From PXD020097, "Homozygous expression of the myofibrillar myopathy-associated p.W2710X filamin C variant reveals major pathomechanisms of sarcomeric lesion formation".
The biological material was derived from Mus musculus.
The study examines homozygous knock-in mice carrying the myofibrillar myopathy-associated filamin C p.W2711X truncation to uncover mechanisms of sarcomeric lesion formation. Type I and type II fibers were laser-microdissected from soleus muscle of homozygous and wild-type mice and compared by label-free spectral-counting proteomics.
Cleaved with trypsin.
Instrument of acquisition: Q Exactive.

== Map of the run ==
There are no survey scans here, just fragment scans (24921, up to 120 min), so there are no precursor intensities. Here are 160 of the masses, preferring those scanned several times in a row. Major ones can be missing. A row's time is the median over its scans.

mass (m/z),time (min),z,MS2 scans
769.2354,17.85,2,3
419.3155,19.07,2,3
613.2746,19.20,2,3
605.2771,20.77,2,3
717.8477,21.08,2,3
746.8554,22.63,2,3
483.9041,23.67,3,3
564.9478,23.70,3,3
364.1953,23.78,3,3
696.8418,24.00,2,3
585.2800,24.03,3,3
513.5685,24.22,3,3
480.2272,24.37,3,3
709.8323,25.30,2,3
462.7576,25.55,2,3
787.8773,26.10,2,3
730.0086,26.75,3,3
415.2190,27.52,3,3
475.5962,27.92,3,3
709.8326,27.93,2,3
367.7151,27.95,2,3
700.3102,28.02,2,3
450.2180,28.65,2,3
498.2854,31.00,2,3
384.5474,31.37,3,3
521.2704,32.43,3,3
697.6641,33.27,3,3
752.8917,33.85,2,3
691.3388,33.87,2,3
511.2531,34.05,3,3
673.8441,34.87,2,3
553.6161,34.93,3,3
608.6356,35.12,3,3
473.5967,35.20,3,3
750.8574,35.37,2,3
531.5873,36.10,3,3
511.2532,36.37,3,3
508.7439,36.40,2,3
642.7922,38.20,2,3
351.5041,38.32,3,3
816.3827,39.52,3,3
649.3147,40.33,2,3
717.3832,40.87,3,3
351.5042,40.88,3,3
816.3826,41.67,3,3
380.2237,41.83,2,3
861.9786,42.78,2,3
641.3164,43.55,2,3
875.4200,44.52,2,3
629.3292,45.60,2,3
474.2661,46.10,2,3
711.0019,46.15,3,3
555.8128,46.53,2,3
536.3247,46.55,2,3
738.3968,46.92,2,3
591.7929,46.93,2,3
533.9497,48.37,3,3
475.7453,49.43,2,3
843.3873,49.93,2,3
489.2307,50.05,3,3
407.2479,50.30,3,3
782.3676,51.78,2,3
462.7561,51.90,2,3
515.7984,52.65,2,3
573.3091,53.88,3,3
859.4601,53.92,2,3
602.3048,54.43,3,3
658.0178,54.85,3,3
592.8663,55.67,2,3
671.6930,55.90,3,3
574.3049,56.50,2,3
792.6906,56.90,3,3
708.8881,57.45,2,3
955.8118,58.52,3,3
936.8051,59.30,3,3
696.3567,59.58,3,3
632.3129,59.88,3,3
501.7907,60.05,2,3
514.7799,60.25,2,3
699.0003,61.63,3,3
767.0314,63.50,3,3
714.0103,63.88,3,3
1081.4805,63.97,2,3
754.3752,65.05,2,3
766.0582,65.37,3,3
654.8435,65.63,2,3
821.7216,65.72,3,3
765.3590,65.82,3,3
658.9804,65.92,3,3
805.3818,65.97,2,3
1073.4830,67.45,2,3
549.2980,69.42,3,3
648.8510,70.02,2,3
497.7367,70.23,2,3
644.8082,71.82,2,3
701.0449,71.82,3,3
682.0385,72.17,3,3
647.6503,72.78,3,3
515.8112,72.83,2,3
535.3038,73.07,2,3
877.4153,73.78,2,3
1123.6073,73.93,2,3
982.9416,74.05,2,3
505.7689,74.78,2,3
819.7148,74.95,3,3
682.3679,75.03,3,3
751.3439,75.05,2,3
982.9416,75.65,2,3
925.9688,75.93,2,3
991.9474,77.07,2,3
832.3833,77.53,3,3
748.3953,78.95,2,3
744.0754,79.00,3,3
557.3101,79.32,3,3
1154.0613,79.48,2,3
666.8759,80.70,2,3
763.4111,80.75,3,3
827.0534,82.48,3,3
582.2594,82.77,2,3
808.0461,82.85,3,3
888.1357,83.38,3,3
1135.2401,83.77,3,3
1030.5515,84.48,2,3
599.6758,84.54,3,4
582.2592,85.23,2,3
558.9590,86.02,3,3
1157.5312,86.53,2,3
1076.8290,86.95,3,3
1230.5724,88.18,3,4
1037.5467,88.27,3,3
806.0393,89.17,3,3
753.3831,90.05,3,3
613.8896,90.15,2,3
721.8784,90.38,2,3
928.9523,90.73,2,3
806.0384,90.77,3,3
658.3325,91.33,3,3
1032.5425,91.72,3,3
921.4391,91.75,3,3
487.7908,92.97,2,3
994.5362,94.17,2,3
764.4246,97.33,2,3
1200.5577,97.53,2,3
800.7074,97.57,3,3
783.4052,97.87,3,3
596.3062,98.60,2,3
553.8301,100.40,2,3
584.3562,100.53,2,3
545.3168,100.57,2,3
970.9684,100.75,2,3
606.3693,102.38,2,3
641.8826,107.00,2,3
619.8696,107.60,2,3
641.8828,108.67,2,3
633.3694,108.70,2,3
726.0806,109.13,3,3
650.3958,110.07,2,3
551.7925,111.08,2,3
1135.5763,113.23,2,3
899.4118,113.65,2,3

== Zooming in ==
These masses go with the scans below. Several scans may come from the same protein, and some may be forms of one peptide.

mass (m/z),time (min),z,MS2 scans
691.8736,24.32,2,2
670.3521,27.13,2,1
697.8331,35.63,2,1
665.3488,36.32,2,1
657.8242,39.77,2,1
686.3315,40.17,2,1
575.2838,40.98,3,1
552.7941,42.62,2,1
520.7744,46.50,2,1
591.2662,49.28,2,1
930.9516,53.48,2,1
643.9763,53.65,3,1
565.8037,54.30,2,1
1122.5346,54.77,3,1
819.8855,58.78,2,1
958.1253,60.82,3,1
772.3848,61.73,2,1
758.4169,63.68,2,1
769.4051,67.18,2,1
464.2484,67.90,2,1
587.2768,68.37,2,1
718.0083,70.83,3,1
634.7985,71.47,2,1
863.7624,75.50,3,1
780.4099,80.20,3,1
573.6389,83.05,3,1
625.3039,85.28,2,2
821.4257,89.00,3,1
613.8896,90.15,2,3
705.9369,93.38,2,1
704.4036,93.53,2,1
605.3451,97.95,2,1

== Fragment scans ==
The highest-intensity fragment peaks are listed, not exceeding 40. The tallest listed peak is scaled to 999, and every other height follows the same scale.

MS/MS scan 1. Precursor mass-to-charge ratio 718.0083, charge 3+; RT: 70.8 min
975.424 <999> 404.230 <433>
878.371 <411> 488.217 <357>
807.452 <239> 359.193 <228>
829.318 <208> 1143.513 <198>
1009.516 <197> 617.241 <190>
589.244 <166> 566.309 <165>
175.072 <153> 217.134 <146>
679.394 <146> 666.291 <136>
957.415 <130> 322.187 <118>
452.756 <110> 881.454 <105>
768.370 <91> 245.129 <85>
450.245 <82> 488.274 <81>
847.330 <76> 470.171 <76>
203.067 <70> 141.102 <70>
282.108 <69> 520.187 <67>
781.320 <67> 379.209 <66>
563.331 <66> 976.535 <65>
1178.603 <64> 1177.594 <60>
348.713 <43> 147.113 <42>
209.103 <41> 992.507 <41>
Likeliest peptide: DSPFIAHIQPAPPDC[Carbamidomethyl]FPDK, confident
Source protein: Filamin-C (Flnc, Q8VHX6)
Annotation: 147.113 y1 | 175.072 a2 | 203.067 b2 | 209.103 int. AH | 217.134 int. PF-CO | 245.129 int. PF | 282.108 b3-H2O | 322.187 int. IAH | 359.193 y3 | 379.209 int. HIQ | 450.245 int. AHIQ | 470.171 int. PPDC[Carbamidomethyl] | 488.217 y8^2 | 520.187 int. PDC[Carbamidomethyl]F | 566.309 int. PFIAH | 617.241 int. PPDC[Carbamidomethyl]F | 666.291 y5 | 679.394 int. PFIAHI | 768.370 b7 | 781.320 y6 | 878.371 y7 | 881.454 b8 | 957.415 y8-H2O | 975.424 y8 | 1009.516 b9 | 1143.513 y10 | 1177.594 b11 | 1178.603 b11 isotope

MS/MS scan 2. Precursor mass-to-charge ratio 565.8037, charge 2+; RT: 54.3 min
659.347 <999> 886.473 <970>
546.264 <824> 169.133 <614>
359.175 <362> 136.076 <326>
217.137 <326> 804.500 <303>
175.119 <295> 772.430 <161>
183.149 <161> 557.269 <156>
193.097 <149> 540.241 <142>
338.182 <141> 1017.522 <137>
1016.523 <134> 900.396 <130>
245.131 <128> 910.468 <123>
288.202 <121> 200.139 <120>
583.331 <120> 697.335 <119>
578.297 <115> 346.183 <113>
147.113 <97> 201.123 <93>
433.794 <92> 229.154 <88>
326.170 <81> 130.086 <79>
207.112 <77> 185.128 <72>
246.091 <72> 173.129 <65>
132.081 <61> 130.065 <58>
Likeliest peptide: none found

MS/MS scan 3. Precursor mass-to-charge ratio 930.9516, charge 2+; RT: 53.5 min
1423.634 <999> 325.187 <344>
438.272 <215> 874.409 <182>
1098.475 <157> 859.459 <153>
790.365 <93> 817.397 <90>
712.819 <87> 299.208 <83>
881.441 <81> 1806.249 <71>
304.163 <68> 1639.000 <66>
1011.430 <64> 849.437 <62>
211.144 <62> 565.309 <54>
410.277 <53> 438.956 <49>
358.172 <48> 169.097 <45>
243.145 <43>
Likeliest peptide: LPAK[Formyl]PEVSSDEDVQYR, possible
Source protein: Trifunctional enzyme subunit alpha, mitochondrial (Hadha, Q8BMS1), if the peptide is right
Annotation: 169.097 int. PA | 211.144 b2 | 325.187 int. PAK[Formyl] | 410.277 a4 | 438.272 b4 | 565.309 y4 | 790.365 y13^2 | 874.409 y15^2 | 1011.430 y8 | 1098.475 y9 | 1423.634 y12

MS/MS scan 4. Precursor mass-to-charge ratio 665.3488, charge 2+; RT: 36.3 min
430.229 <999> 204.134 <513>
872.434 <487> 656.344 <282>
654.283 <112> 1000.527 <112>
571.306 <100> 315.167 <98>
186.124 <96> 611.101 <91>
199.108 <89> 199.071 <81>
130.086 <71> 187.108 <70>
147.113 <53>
Likeliest peptide: ESLKDVEVPEGK, probable
Source protein: Obscurin (Obscn, A2AAJ9)
Annotation: 130.086 y1-NH3 | 147.113 y1 | 186.124 y2-H2O | 187.108 y2-NH3 | 199.071 b2-H2O | 204.134 y2 | 315.167 y3-H2O | 430.229 y4 | 656.344 precursor-H2O^2 | 872.434 y8 | 1000.527 y9

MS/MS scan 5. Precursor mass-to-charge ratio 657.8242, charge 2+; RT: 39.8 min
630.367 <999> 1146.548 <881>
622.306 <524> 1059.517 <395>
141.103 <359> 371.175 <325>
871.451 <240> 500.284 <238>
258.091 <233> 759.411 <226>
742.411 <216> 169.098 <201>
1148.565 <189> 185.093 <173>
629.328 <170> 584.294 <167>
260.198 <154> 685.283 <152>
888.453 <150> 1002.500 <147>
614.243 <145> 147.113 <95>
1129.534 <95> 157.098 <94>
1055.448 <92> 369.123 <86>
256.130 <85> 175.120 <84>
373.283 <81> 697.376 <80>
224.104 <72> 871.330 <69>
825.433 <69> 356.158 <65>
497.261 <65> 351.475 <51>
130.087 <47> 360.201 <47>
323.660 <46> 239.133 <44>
Likeliest peptide: APSGNEEPC[Carbamidomethyl]LLK, confident
Source protein: Filamin-C (Flnc, Q8VHX6)
Annotation: 130.087 y1-NH3 | 141.103 a2 | 147.113 y1 | 157.098 int. PS-CO | 169.098 b2 | 185.093 int. PS | 256.130 b3 | 258.091 int. PC[Carbamidomethyl] | 260.198 y2 | 356.158 int. PSGN | 371.175 int. PC[Carbamidomethyl]L | 373.283 y3 | 614.243 int. PSGNEE | 622.306 y11^2 | 630.367 y5 | 685.283 b7 | 759.411 y6 | 888.453 y7 | 1002.500 y8 | 1055.448 b10 | 1059.517 y9 | 1129.534 y10-NH3 | 1146.548 y10

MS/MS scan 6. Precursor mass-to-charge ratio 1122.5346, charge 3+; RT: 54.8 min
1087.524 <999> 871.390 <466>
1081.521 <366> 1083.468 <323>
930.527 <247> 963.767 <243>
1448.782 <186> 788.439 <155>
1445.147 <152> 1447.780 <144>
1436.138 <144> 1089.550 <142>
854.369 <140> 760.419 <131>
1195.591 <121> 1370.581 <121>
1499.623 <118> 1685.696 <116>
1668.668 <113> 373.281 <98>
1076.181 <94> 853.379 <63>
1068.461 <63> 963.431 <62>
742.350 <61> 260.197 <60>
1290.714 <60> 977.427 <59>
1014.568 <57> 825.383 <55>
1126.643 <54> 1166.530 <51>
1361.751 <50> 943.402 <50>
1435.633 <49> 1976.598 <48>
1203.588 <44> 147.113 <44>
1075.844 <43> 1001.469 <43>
Likeliest peptide: QREEQAEPDGTEVADKAAYLQ[Deamidated]C[Carbamidomethyl]LNSADLLK isolated at M+2, possible; or QREEQAEPDGTEVADKAAYLQC[Carbamidomethyl]LNSADLLK isolated at M+3, unlikely
The extra dalton could be deamidation or an isotope peak.
Source protein: Myosin-8 (Myh8, P13542)
Annotation, assuming the first: 147.113 y1 | 260.197 y2 | 373.281 y3 | 742.350 b6 | 760.419 y7 | 853.379 b7-H2O | 854.369 b7-NH3 | 871.390 b7 | 1083.468 b9 | 1370.581 b12

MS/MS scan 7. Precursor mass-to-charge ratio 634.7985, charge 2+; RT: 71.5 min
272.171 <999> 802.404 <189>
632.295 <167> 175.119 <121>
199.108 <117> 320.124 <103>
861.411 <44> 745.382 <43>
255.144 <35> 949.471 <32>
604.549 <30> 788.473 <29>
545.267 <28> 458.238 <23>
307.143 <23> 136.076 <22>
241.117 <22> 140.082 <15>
Likeliest peptide: DGFFGLSASDPR, confident
Source protein: Laminin subunit beta-2 (Lamb2, Q61292)
Annotation: 175.119 y1 | 255.144 y2-NH3 | 272.171 y2 | 320.124 b3 | 545.267 y5 | 632.295 y6 | 745.382 y7 | 802.404 y8 | 949.471 y9

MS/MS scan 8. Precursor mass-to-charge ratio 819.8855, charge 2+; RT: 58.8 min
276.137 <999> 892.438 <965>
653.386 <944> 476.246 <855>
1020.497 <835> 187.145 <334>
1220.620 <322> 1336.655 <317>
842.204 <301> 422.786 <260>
Likeliest peptide: no confident match

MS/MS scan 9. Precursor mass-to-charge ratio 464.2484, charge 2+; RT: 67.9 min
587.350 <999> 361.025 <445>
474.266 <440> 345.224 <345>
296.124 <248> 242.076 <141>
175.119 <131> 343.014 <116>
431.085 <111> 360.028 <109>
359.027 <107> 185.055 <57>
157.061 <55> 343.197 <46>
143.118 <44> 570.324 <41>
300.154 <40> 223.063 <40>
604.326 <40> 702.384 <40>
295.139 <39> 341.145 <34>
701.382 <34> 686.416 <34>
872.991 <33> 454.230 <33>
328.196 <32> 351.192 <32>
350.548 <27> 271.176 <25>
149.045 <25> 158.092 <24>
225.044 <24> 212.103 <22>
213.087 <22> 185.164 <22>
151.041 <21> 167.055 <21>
Likeliest peptide: QPDLIEGR, likely; or QPDLEIGR, unlikely
Two adjacent residues could be the other way round.
Source protein: Ankyrin-1 (Ank1, Q02357), if the peptide is right
Annotation, assuming the first: 158.092 y1-NH3 | 175.119 y1 | 213.087 int. PD | 300.154 int. IEG | 341.145 b3 | 454.230 b4 | 474.266 y4 | 570.324 y5-NH3 | 587.350 y5 | 702.384 y6

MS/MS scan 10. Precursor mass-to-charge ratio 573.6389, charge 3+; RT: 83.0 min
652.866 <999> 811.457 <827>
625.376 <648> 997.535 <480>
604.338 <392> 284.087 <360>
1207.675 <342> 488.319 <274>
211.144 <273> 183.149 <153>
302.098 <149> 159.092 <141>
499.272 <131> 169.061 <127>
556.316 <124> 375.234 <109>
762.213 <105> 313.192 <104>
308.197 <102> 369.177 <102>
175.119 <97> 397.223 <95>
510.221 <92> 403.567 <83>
Likeliest peptide: EGDLPPLWWHIVTR, confident
Source protein: NADH dehydrogenase [ubiquinone] 1 beta subcomplex subunit 9 (Ndufb9, Q9CQJ8)
Annotation: 159.092 immonium W | 169.061 b2-H2O | 175.119 y1 | 183.149 int. LP-CO | 211.144 int. LP | 284.087 b3-H2O | 302.098 b3 | 308.197 int. LPP | 313.192 y5^2 | 375.234 y3 | 397.223 y6-H2O^2 | 488.319 y4 | 499.272 y7^2 | 510.221 int. WWH | 604.338 y9^2 | 625.376 y5 | 652.866 y10^2 | 811.457 y6 | 997.535 y7 | 1207.675 y9

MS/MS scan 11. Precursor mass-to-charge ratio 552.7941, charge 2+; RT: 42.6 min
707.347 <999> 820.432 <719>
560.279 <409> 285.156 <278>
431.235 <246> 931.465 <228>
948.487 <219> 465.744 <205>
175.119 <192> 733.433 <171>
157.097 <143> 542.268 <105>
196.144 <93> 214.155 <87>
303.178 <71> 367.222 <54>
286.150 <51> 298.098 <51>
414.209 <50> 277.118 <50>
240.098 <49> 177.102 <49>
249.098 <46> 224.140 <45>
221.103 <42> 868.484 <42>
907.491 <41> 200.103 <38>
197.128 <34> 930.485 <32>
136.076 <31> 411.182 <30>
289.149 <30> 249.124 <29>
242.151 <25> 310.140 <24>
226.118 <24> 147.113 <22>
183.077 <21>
Likeliest peptide: GVQLFEQQR, confident
Source protein: Synaptopodin 2-like protein (Synpo2l, Q8BWB1)
Annotation: 157.097 b2 | 175.119 y1 | 214.155 int. QL-CO | 242.151 int. QL | 249.124 int. FE-CO | 277.118 int. FE | 285.156 b3 | 286.150 y2-NH3 | 303.178 y2 | 414.209 y3-NH3 | 431.235 y3 | 465.744 y7-H2O^2 | 542.268 y4-H2O | 560.279 y4 | 707.347 y5 | 820.432 y6 | 931.465 y7-NH3 | 948.487 y7

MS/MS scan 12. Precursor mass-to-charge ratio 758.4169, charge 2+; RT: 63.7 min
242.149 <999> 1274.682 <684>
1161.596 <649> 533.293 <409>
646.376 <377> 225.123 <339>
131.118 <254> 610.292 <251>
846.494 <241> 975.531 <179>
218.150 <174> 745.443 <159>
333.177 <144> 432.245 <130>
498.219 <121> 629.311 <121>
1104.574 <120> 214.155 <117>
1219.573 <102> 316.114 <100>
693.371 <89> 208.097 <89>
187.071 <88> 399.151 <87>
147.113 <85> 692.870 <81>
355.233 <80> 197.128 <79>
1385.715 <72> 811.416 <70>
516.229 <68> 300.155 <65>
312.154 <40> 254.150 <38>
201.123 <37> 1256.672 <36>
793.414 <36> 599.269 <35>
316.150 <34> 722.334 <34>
Likeliest peptide: IQIGEETVITVDAK, confident
Source protein: Filamin-C (Flnc, Q8VHX6)
Annotation: 147.113 y1 | 187.071 int. GE | 201.123 y2-NH3 | 214.155 a2 | 218.150 y2 | 225.123 b2-NH3 | 242.149 b2 | 300.155 int. IGE | 316.114 int. GEE | 316.150 y3-NH3 | 333.177 y3 | 355.233 b3 | 432.245 y4 | 533.293 y5 | 646.376 y6 | 692.870 y13-H2O^2 | 693.371 y13-H2O^2 isotope | 745.443 y7 | 846.494 y8 | 975.531 y9 | 1104.574 y10 | 1161.596 y11 | 1256.672 y12-H2O | 1274.682 y12 | 1385.715 y13-NH3

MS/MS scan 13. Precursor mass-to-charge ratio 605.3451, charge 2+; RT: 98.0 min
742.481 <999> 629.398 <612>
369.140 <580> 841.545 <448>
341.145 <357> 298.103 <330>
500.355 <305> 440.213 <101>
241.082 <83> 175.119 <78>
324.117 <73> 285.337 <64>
Likeliest peptide: [Gln->pyro-Glu]-QEGAVLELVIR, confident
Source protein: Obscurin (Obscn, A2AAJ9)
Annotation: 175.119 y1 | 241.082 b2 | 298.103 b3 | 341.145 a4 | 369.140 b4 | 500.355 y4 | 629.398 y5 | 742.481 y6 | 841.545 y7

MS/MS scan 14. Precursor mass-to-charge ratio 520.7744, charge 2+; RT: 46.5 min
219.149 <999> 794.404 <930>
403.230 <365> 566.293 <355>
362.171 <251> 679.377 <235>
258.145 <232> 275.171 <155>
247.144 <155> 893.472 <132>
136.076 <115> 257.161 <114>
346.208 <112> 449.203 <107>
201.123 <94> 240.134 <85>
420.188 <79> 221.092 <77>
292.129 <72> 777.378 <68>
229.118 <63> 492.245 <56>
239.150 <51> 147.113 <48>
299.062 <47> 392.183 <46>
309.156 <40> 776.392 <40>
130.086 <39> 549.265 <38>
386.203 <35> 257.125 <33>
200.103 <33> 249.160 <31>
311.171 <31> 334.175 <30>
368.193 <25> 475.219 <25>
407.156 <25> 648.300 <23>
Likeliest peptide: FVDLYGAQK, confident
Source protein: Trifunctional enzyme subunit alpha, mitochondrial (Hadha, Q8BMS1)
Annotation: 130.086 y1-NH3 | 136.076 immonium Y | 147.113 y1 | 200.103 int. AQ | 201.123 int. DL-CO | 219.149 a2 | 221.092 int. YG | 229.118 int. DL | 247.144 b2 | 257.125 int. GAQ | 257.161 y2-H2O | 258.145 y2-NH3 | 275.171 y2 | 292.129 int. YGA | 334.175 a3 | 346.208 y3 | 362.171 b3 | 386.203 y4-NH3 | 392.183 int. DLY | 403.230 y4 | 420.188 int. YGAQ | 449.203 int. DLYG | 549.265 y5-NH3 | 566.293 y5 | 679.377 y6 | 776.392 y7-H2O | 777.378 y7-NH3 | 794.404 y7 | 893.472 y8

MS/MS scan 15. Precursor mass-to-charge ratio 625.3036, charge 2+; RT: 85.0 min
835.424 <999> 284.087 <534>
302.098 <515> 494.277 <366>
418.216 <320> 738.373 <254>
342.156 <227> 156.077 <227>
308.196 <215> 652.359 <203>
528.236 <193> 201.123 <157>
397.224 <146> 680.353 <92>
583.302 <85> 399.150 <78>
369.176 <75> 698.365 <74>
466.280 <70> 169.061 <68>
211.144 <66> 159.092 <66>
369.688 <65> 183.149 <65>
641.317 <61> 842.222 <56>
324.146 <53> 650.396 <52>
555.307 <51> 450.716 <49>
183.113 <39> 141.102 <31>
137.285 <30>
Compared with scan 10, the neutral mass is about 469.30 Da lighter. Shared peaks include that scan's b3. Moved by the same mass, divided by the ion's charge: scan 10's y5 to 156.077 (y1 here), y6 to 342.156 (y2 here), y7 to 528.236 (y3 here), y9 to 738.373 (y5 here), y9^2 to 369.688 (y5^2 here).
Likeliest peptide: EGDLPPLWWH, confident
Source protein: NADH dehydrogenase [ubiquinone] 1 beta subcomplex subunit 9 (Ndufb9, Q9CQJ8)
Annotation: 156.077 y1 | 159.092 immonium W | 169.061 b2-H2O | 183.149 int. LP-CO | 211.144 int. LP | 284.087 b3-H2O | 302.098 b3 | 308.196 int. LPP | 324.146 y2-H2O | 342.156 y2 | 369.688 y5^2 | 397.224 int. PLW | 418.216 y6^2 | 494.277 int. PPLW | 528.236 y3 | 583.302 int. PLWW | 641.317 y4 | 680.353 int. PPLWW | 738.373 y5 | 835.424 y6

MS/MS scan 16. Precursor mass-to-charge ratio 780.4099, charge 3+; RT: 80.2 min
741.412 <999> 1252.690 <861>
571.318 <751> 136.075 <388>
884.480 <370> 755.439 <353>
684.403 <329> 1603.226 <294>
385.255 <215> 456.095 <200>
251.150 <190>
Likeliest peptide: LHVSLMENYPGTLEALGEPIR, probable
Source protein: Obscurin (Obscn, A2AAJ9)
Annotation: 136.075 immonium Y | 251.150 b2 | 385.255 y3 | 571.318 y5 | 684.403 y6 | 755.439 y7 | 884.480 y8 | 1252.690 y12

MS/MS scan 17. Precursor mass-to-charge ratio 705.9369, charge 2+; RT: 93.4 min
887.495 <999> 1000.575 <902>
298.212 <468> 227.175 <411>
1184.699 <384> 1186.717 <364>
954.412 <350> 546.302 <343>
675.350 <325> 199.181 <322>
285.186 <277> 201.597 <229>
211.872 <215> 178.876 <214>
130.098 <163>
Likeliest peptide: LIALLEVLSQK[Formyl]R, possible
Source protein: Filamin-C (Flnc, Q8VHX6) (or a close relative), if the peptide is right
Annotation: 199.181 a2 | 227.175 b2 | 298.212 b3 | 546.302 y4 | 887.495 y7 | 1000.575 y8 | 1184.699 y10

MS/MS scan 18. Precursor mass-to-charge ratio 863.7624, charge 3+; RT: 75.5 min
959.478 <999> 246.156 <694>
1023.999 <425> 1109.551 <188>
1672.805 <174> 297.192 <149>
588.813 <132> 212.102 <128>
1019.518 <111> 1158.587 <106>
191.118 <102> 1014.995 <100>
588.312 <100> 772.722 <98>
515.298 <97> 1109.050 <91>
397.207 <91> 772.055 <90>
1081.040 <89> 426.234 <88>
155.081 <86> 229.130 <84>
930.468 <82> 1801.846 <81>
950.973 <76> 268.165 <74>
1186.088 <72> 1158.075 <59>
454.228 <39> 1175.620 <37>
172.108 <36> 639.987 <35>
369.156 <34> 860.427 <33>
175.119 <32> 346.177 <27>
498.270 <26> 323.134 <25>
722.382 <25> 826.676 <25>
Likeliest peptide: AFGPGLEPTGC[Carbamidomethyl]IVDRPAEFTIDAR, probable
Source protein: Filamin-C (Flnc, Q8VHX6)
Annotation: 155.081 int. GP | 175.119 y1 | 191.118 a2 | 212.102 int. GPG | 229.130 y2-NH3 | 246.156 y2 | 268.165 int. PGL | 397.207 int. PGLE | 588.312 y10^2 | 588.813 y10^2 isotope | 722.382 y6 | 772.055 y21^3 | 860.427 y15^2 | 950.973 y17-NH3^2 | 959.478 y17^2 | 1014.995 y18-H2O^2 | 1019.518 y9 | 1023.999 y18^2 | 1109.050 y20^2 | 1109.551 y20^2 isotope | 1158.587 y10-NH3 | 1175.620 y10 | 1186.088 y22^2

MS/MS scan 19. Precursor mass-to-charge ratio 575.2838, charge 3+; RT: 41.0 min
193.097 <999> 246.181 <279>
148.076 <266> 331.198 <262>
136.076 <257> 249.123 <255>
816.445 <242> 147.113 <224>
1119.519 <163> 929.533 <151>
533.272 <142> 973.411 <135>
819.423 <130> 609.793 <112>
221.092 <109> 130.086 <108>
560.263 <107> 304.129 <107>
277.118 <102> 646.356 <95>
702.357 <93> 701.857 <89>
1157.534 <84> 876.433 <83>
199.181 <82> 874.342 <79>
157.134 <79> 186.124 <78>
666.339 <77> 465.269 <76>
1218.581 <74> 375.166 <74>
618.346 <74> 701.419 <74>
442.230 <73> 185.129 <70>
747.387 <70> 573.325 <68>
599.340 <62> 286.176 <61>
Likeliest peptide: [Carbamidomethyl]-YTALVDQEEKEDVK, probable
Source protein: ATP synthase peripheral stalk subunit d, mitochondrial (Atp5pd, Q9DCX2)
Annotation: 130.086 y1-NH3 | 136.076 immonium Y | 147.113 y1 | 157.134 int. AL-CO | 185.129 int. AL | 193.097 a1 | 221.092 b1 | 246.181 y2 | 286.176 int. TAL | 304.129 b2-H2O | 375.166 b3-H2O | 560.263 y9^2 | 609.793 y10^2 | 618.346 y5 | 666.339 y11^2 | 701.857 y12^2 | 702.357 y12^2 isotope | 747.387 y6 | 876.433 y7 | 1119.519 y9 | 1218.581 y10

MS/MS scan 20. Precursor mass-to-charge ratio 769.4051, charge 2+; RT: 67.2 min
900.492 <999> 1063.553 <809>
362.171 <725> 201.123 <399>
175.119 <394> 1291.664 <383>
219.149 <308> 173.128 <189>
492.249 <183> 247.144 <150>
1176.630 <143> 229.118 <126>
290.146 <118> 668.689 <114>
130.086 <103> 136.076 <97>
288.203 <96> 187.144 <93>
Against scan 14, the neutral mass is about 497.26 Da heavier. Shared peaks include that scan's b2 and b3. Moved by the same mass: that scan's y4 to 900.492 (y8 here), y5 to 1063.553 (y9 here), y6 to 1176.630 (y10 here), y7 to 1291.664 (y11 here).
Likeliest peptide: FVDLYGAQK[Formyl]VVDR, likely
Source protein: Trifunctional enzyme subunit alpha, mitochondrial (Hadha, Q8BMS1), if the peptide is right
Annotation: 136.076 immonium Y | 175.119 y1 | 201.123 int. DL-CO | 219.149 a2 | 229.118 int. DL | 247.144 b2 | 290.146 y2 | 362.171 b3 | 900.492 y8 | 1063.553 y9 | 1176.630 y10 | 1291.664 y11

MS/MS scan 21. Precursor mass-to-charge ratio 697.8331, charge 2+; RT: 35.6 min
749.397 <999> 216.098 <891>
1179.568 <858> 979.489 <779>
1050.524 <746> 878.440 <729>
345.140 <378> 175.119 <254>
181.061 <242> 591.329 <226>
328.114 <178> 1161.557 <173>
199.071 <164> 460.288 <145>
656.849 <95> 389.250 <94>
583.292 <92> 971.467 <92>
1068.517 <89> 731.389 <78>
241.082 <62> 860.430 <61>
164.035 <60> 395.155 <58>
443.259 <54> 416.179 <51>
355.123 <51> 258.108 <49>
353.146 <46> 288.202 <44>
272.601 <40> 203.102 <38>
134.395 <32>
Likeliest peptide: SQEATEGTMATLR, confident
Source protein: Obscurin (Obscn, A2AAJ9)
Annotation: 175.119 y1 | 199.071 b2-NH3 | 216.098 b2 | 258.108 int. QE | 288.202 y2 | 328.114 b3-NH3 | 345.140 b3 | 389.250 y3 | 416.179 b4 | 443.259 y4-NH3 | 460.288 y4 | 591.329 y5 | 731.389 y7-H2O | 749.397 y7 | 860.430 y8-H2O | 878.440 y8 | 979.489 y9 | 1050.524 y10 | 1161.557 y11-H2O | 1179.568 y11

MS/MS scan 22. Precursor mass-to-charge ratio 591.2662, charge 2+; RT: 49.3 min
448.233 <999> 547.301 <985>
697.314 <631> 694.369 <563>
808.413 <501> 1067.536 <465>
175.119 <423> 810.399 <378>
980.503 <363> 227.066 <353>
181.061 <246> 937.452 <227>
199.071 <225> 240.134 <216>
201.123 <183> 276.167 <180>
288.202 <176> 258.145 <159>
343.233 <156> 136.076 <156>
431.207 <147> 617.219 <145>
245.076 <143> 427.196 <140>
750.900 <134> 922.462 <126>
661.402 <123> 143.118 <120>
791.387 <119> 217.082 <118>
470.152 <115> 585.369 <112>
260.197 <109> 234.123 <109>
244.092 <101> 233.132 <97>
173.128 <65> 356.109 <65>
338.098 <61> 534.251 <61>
Likeliest peptide: EDENFVC[Carbamidomethyl]IR, confident
Source protein: Obscurin (Obscn, A2AAJ9)
Annotation: 175.119 y1 | 217.082 a2 | 227.066 b2-H2O | 244.092 int. EN | 245.076 b2 | 288.202 y2 | 356.109 b3-H2O | 431.207 y3-NH3 | 448.233 y3 | 470.152 b4-H2O | 547.301 y4 | 617.219 b5-H2O | 694.369 y5 | 791.387 y6-NH3 | 808.413 y6 | 937.452 y7
Probably co-isolated: ISGLIYEETR, charge 2, m/z 590.81; its peaks: 201.123 b2 | 258.145 b3 | 276.167 y2 | 534.251 y4 | 697.314 y5 | 810.399 y6 | 980.503 y8 | 1067.536 y9

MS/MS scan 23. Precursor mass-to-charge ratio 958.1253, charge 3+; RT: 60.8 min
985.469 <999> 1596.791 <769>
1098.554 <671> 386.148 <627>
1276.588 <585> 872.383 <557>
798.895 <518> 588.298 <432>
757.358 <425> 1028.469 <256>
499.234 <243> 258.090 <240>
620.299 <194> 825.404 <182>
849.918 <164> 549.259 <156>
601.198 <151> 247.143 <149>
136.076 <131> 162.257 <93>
Likeliest peptide: KYESAYGTQFTPC[Carbamidomethyl]QLLLDHANNSSK, probable
Source protein: Trifunctional enzyme subunit alpha, mitochondrial (Hadha, Q8BMS1)
Annotation: 136.076 immonium Y | 258.090 int. PC[Carbamidomethyl] | 386.148 int. PC[Carbamidomethyl]Q | 499.234 int. PC[Carbamidomethyl]QL | 549.259 y5 | 620.299 y6 | 757.358 y7 | 798.895 y14^2 | 872.383 y8 | 985.469 y9 | 1028.469 b9 | 1098.554 y10 | 1276.588 b11 | 1596.791 y14

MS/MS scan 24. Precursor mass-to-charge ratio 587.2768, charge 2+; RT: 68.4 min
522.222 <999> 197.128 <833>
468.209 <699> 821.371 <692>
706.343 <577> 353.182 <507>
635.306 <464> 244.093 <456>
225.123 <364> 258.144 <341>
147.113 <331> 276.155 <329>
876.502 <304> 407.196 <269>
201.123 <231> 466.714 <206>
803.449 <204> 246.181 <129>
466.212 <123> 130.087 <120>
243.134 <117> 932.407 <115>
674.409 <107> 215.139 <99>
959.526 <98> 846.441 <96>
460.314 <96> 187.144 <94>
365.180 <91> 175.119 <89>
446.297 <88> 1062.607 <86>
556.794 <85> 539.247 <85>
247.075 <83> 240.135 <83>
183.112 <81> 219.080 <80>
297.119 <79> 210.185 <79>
Likeliest peptide: [Gln->pyro-Glu]-QIQDAIDMEK, confident
Source protein: ATP synthase peripheral stalk subunit b, mitochondrial (Atp5pb, Q9CQQ7)
Annotation: 130.087 y1-NH3 | 147.113 y1 | 197.128 a2 | 219.080 int. DM-CO | 225.123 b2 | 244.093 int. QD | 247.075 int. DM | 258.144 y2-H2O | 276.155 y2 | 353.182 b3 | 407.196 y3 | 466.212 y8-H2O^2 | 468.209 b4 | 522.222 y4 | 539.247 b5 | 635.306 y5 | 706.343 y6 | 821.371 y7 | 932.407 y8-NH3

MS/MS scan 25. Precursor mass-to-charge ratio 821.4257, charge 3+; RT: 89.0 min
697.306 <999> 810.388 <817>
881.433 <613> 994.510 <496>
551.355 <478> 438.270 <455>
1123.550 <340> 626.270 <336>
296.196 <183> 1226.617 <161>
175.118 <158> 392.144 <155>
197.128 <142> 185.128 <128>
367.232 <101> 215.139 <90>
Likeliest peptide: PVVAAISGSC[Carbamidomethyl]LGGGLELAIAC[Carbamidomethyl]QYR, confident
Source protein: Trifunctional enzyme subunit alpha, mitochondrial (Hadha, Q8BMS1)
Annotation: 175.118 y1 | 185.128 int. AI | 197.128 b2 | 296.196 b3 | 367.232 b4 | 438.270 b5 | 551.355 b6 | 626.270 y4 | 697.306 y5 | 810.388 y6 | 881.433 y7 | 994.510 y8 | 1123.550 y9 | 1226.617 b14

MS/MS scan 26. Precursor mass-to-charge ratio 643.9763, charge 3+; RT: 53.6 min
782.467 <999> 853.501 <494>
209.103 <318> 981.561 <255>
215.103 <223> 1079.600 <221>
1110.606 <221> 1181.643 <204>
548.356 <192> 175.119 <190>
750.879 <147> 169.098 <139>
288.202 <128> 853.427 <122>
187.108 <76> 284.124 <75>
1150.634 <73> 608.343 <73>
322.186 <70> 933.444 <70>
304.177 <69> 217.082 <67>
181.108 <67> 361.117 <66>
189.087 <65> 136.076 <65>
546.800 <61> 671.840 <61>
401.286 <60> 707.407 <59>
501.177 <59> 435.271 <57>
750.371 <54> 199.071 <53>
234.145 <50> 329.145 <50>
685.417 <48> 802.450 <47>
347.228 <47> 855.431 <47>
Likeliest peptide: VDSEGTC[Carbamidomethyl]AEQAPHFLLR, confident
Source protein: Obscurin (Obscn, A2AAJ9)
Annotation: 169.098 int. AP | 175.119 y1 | 187.108 a2 | 189.087 int. SE-CO | 199.071 int. SE-H2O | 215.103 b2 | 217.082 int. SE | 284.124 b3-H2O | 288.202 y2 | 329.145 int. AEQ | 361.117 int. C[Carbamidomethyl]AE | 401.286 y3 | 546.800 y9-H2O^2 | 548.356 y4 | 685.417 y5 | 750.371 y13^2 | 782.467 y6 | 853.501 y7 | 981.561 y8 | 1110.606 y9 | 1181.643 y10

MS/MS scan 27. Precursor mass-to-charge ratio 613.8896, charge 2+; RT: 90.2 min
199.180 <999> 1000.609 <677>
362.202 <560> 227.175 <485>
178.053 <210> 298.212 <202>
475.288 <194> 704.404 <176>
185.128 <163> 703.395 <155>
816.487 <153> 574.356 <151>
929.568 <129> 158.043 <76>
Likeliest peptide: LIALLEVLSQK, confident
Source protein: Filamin-C (Flnc, Q8VHX6) (or a close relative)
Annotation: 185.128 int. IA | 199.180 a2 | 227.175 b2 | 298.212 b3 | 362.202 y3 | 475.288 y4 | 574.356 y5 | 703.395 y6 | 816.487 y7 | 929.568 y8 | 1000.609 y9

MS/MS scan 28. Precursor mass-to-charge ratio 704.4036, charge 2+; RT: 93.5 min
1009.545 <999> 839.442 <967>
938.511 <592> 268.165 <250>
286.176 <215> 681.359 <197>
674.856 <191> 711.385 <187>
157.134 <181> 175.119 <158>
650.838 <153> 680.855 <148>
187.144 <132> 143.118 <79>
Likeliest peptide: ALTIAVGALFFER, confident
Source protein: Cytochrome b-c1 complex subunit 9 (Uqcr10, Q8R1I1)
Annotation: 157.134 a2 | 175.119 y1 | 268.165 b3-H2O | 286.176 b3 | 711.385 y5 | 839.442 y7 | 938.511 y8 | 1009.545 y9

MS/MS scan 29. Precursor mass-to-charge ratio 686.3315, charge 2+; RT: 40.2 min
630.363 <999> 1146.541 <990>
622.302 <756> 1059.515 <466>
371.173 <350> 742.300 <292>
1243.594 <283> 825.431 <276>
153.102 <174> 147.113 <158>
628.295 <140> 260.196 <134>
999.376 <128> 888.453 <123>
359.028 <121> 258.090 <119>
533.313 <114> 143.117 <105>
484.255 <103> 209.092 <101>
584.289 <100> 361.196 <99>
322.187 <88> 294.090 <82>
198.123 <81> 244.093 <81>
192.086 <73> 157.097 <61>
Likeliest peptide: unassigned

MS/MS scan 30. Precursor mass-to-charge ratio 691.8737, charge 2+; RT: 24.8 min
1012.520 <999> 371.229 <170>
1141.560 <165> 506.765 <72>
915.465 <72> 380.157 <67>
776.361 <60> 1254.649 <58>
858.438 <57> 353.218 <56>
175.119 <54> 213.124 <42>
Likeliest peptide: KLEPGGGAEAQAVR, probable
Source protein: Filamin-C (Flnc, Q8VHX6)
Annotation: 175.119 y1 | 353.218 b3-H2O | 371.229 b3 | 506.765 y11^2 | 858.438 y9 | 915.465 y10 | 1012.520 y11 | 1141.560 y12 | 1254.649 y13

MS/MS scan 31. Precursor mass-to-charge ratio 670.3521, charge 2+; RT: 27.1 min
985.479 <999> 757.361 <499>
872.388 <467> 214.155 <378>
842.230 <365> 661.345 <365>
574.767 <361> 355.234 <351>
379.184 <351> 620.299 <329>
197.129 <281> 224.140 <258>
Relative to scan 23, this peptide measures about 1532.66 Da lighter. Recurring here: scan 23's y6, y7, y8 and y9.
Likeliest peptide: QLLLDHANNSSK, probable
Source protein: Trifunctional enzyme subunit alpha, mitochondrial (Hadha, Q8BMS1)
Annotation: 214.155 a2 | 224.140 b2-H2O | 355.234 b3 | 379.184 y7^2 | 620.299 y6 | 661.345 precursor-H2O^2 | 757.361 y7 | 872.388 y8 | 985.479 y9

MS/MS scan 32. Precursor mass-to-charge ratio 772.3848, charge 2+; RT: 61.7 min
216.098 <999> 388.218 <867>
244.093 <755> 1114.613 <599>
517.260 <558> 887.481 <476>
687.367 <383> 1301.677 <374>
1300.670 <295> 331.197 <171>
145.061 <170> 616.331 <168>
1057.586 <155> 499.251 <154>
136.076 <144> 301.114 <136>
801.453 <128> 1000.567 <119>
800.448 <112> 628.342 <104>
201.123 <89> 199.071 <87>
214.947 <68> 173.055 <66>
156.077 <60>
Likeliest peptide: [Carbamidomethyl]-DAGEGGLSLAVEGPSK, likely; or D[Carbamidomethyl]AGEGGLSLAVEGPSK, unlikely
Localization is not certain.
Source protein: Filamin-C (Flnc, Q8VHX6)
Annotation, assuming the first: 145.061 a1 | 173.055 b1 | 201.123 int. LS | 216.098 a2 | 244.093 b2 | 301.114 b3 | 331.197 y3 | 388.218 y4 | 499.251 y5-H2O | 517.260 y5 | 616.331 y6 | 687.367 y7 | 800.448 y8 | 887.481 y9 | 1000.567 y10 | 1057.586 y11 | 1114.613 y12 | 1300.670 y14 | 1301.677 y14 isotope

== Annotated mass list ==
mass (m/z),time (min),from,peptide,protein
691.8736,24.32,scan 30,KLEPGGGAEAQAVR,Flnc
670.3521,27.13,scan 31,QLLLDHANNSSK,Hadha
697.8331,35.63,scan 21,SQEATEGTMATLR,Obscn
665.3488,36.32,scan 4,ESLKDVEVPEGK,Obscn
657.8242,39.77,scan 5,APSGNEEPC[Carbamidomethyl]LLK,Flnc
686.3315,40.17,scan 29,unknown,-
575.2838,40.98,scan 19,[Carbamidomethyl]-YTALVDQEEKEDVK,Atp5pd
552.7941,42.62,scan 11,GVQLFEQQR,Synpo2l
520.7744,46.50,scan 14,FVDLYGAQK,Hadha
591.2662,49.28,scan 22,EDENFVC[Carbamidomethyl]IR,Obscn
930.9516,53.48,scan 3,LPAK[Formyl]PEVSSDEDVQYR (only a guess),"Hadha, if the peptide is right"
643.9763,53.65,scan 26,VDSEGTC[Carbamidomethyl]AEQAPHFLLR,Obscn
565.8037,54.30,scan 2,unknown,-
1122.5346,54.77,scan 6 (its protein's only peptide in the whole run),QREEQAEPDGTEVADKAAYLQ[Deamidated]C[Carbamidomethyl]LNSADLLK isolated at M+2 (uncertain),Myh8 (rests on one peptide)
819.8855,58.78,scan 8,unknown,-
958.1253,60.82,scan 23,KYESAYGTQFTPC[Carbamidomethyl]QLLLDHANNSSK,Hadha
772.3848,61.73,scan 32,[Carbamidomethyl]-DAGEGGLSLAVEGPSK (site uncertain),Flnc
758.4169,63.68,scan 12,IQIGEETVITVDAK,Flnc
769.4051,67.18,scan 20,FVDLYGAQK[Formyl]VVDR (uncertain),"Hadha, if the peptide is right"
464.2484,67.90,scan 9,QPDLIEGR (uncertain),"Ank1, if the peptide is right"
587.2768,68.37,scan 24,[Gln->pyro-Glu]-QIQDAIDMEK,Atp5pb
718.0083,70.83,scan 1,DSPFIAHIQPAPPDC[Carbamidomethyl]FPDK,Flnc
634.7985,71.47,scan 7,DGFFGLSASDPR,Lamb2
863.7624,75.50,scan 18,AFGPGLEPTGC[Carbamidomethyl]IVDRPAEFTIDAR,Flnc
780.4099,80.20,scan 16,LHVSLMENYPGTLEALGEPIR,Obscn
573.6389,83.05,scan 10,EGDLPPLWWHIVTR,Ndufb9
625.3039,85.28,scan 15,EGDLPPLWWH,Ndufb9
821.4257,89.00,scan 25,PVVAAISGSC[Carbamidomethyl]LGGGLELAIAC[Carbamidomethyl]QYR,Hadha
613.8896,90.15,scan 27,LIALLEVLSQK,Flnc (or a close relative)
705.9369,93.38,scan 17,LIALLEVLSQK[Formyl]R (only a guess),"Flnc (or a close relative), if the peptide is right"
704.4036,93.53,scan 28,ALTIAVGALFFER,Uqcr10
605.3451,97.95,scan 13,[Gln->pyro-Glu]-QEGAVLELVIR,Obscn

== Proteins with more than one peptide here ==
- Scans 1, 5, 12, 18, 27, 30 and 32: 7 peptides of Filamin-C (Flnc, Q8VHX6). These scans cover residues 71-81, 652-670, 673-696, 1015-1028, 1659-1672, 1887-1902 and 1984-1995 of its 2726 residues. 1 of the peptides could also come from a close relative. Scan 17 may belong here too.
- Scans 4, 13, 16, 21, 22 and 26: 6 peptides of Obscurin (Obscn, A2AAJ9). These scans cover residues 98-114, 3621-3632, 3666-3676, 4139-4151, 6002-6010 and 6827-6847 of its 8886 residues.
- Scans 10 and 15: 2 peptides of NADH dehydrogenase [ubiquinone] 1 beta subcomplex subunit 9 (Ndufb9, Q9CQJ8). These scans cover residues 160-173 of its 179 residues.
- Scans 14, 23, 25 and 31: 4 peptides of Trifunctional enzyme subunit alpha, mitochondrial (Hadha, Q8BMS1). These scans cover residues 136-159, 720-728 and 735-759 of its 763 residues. Scans 3 and 20 may belong here too.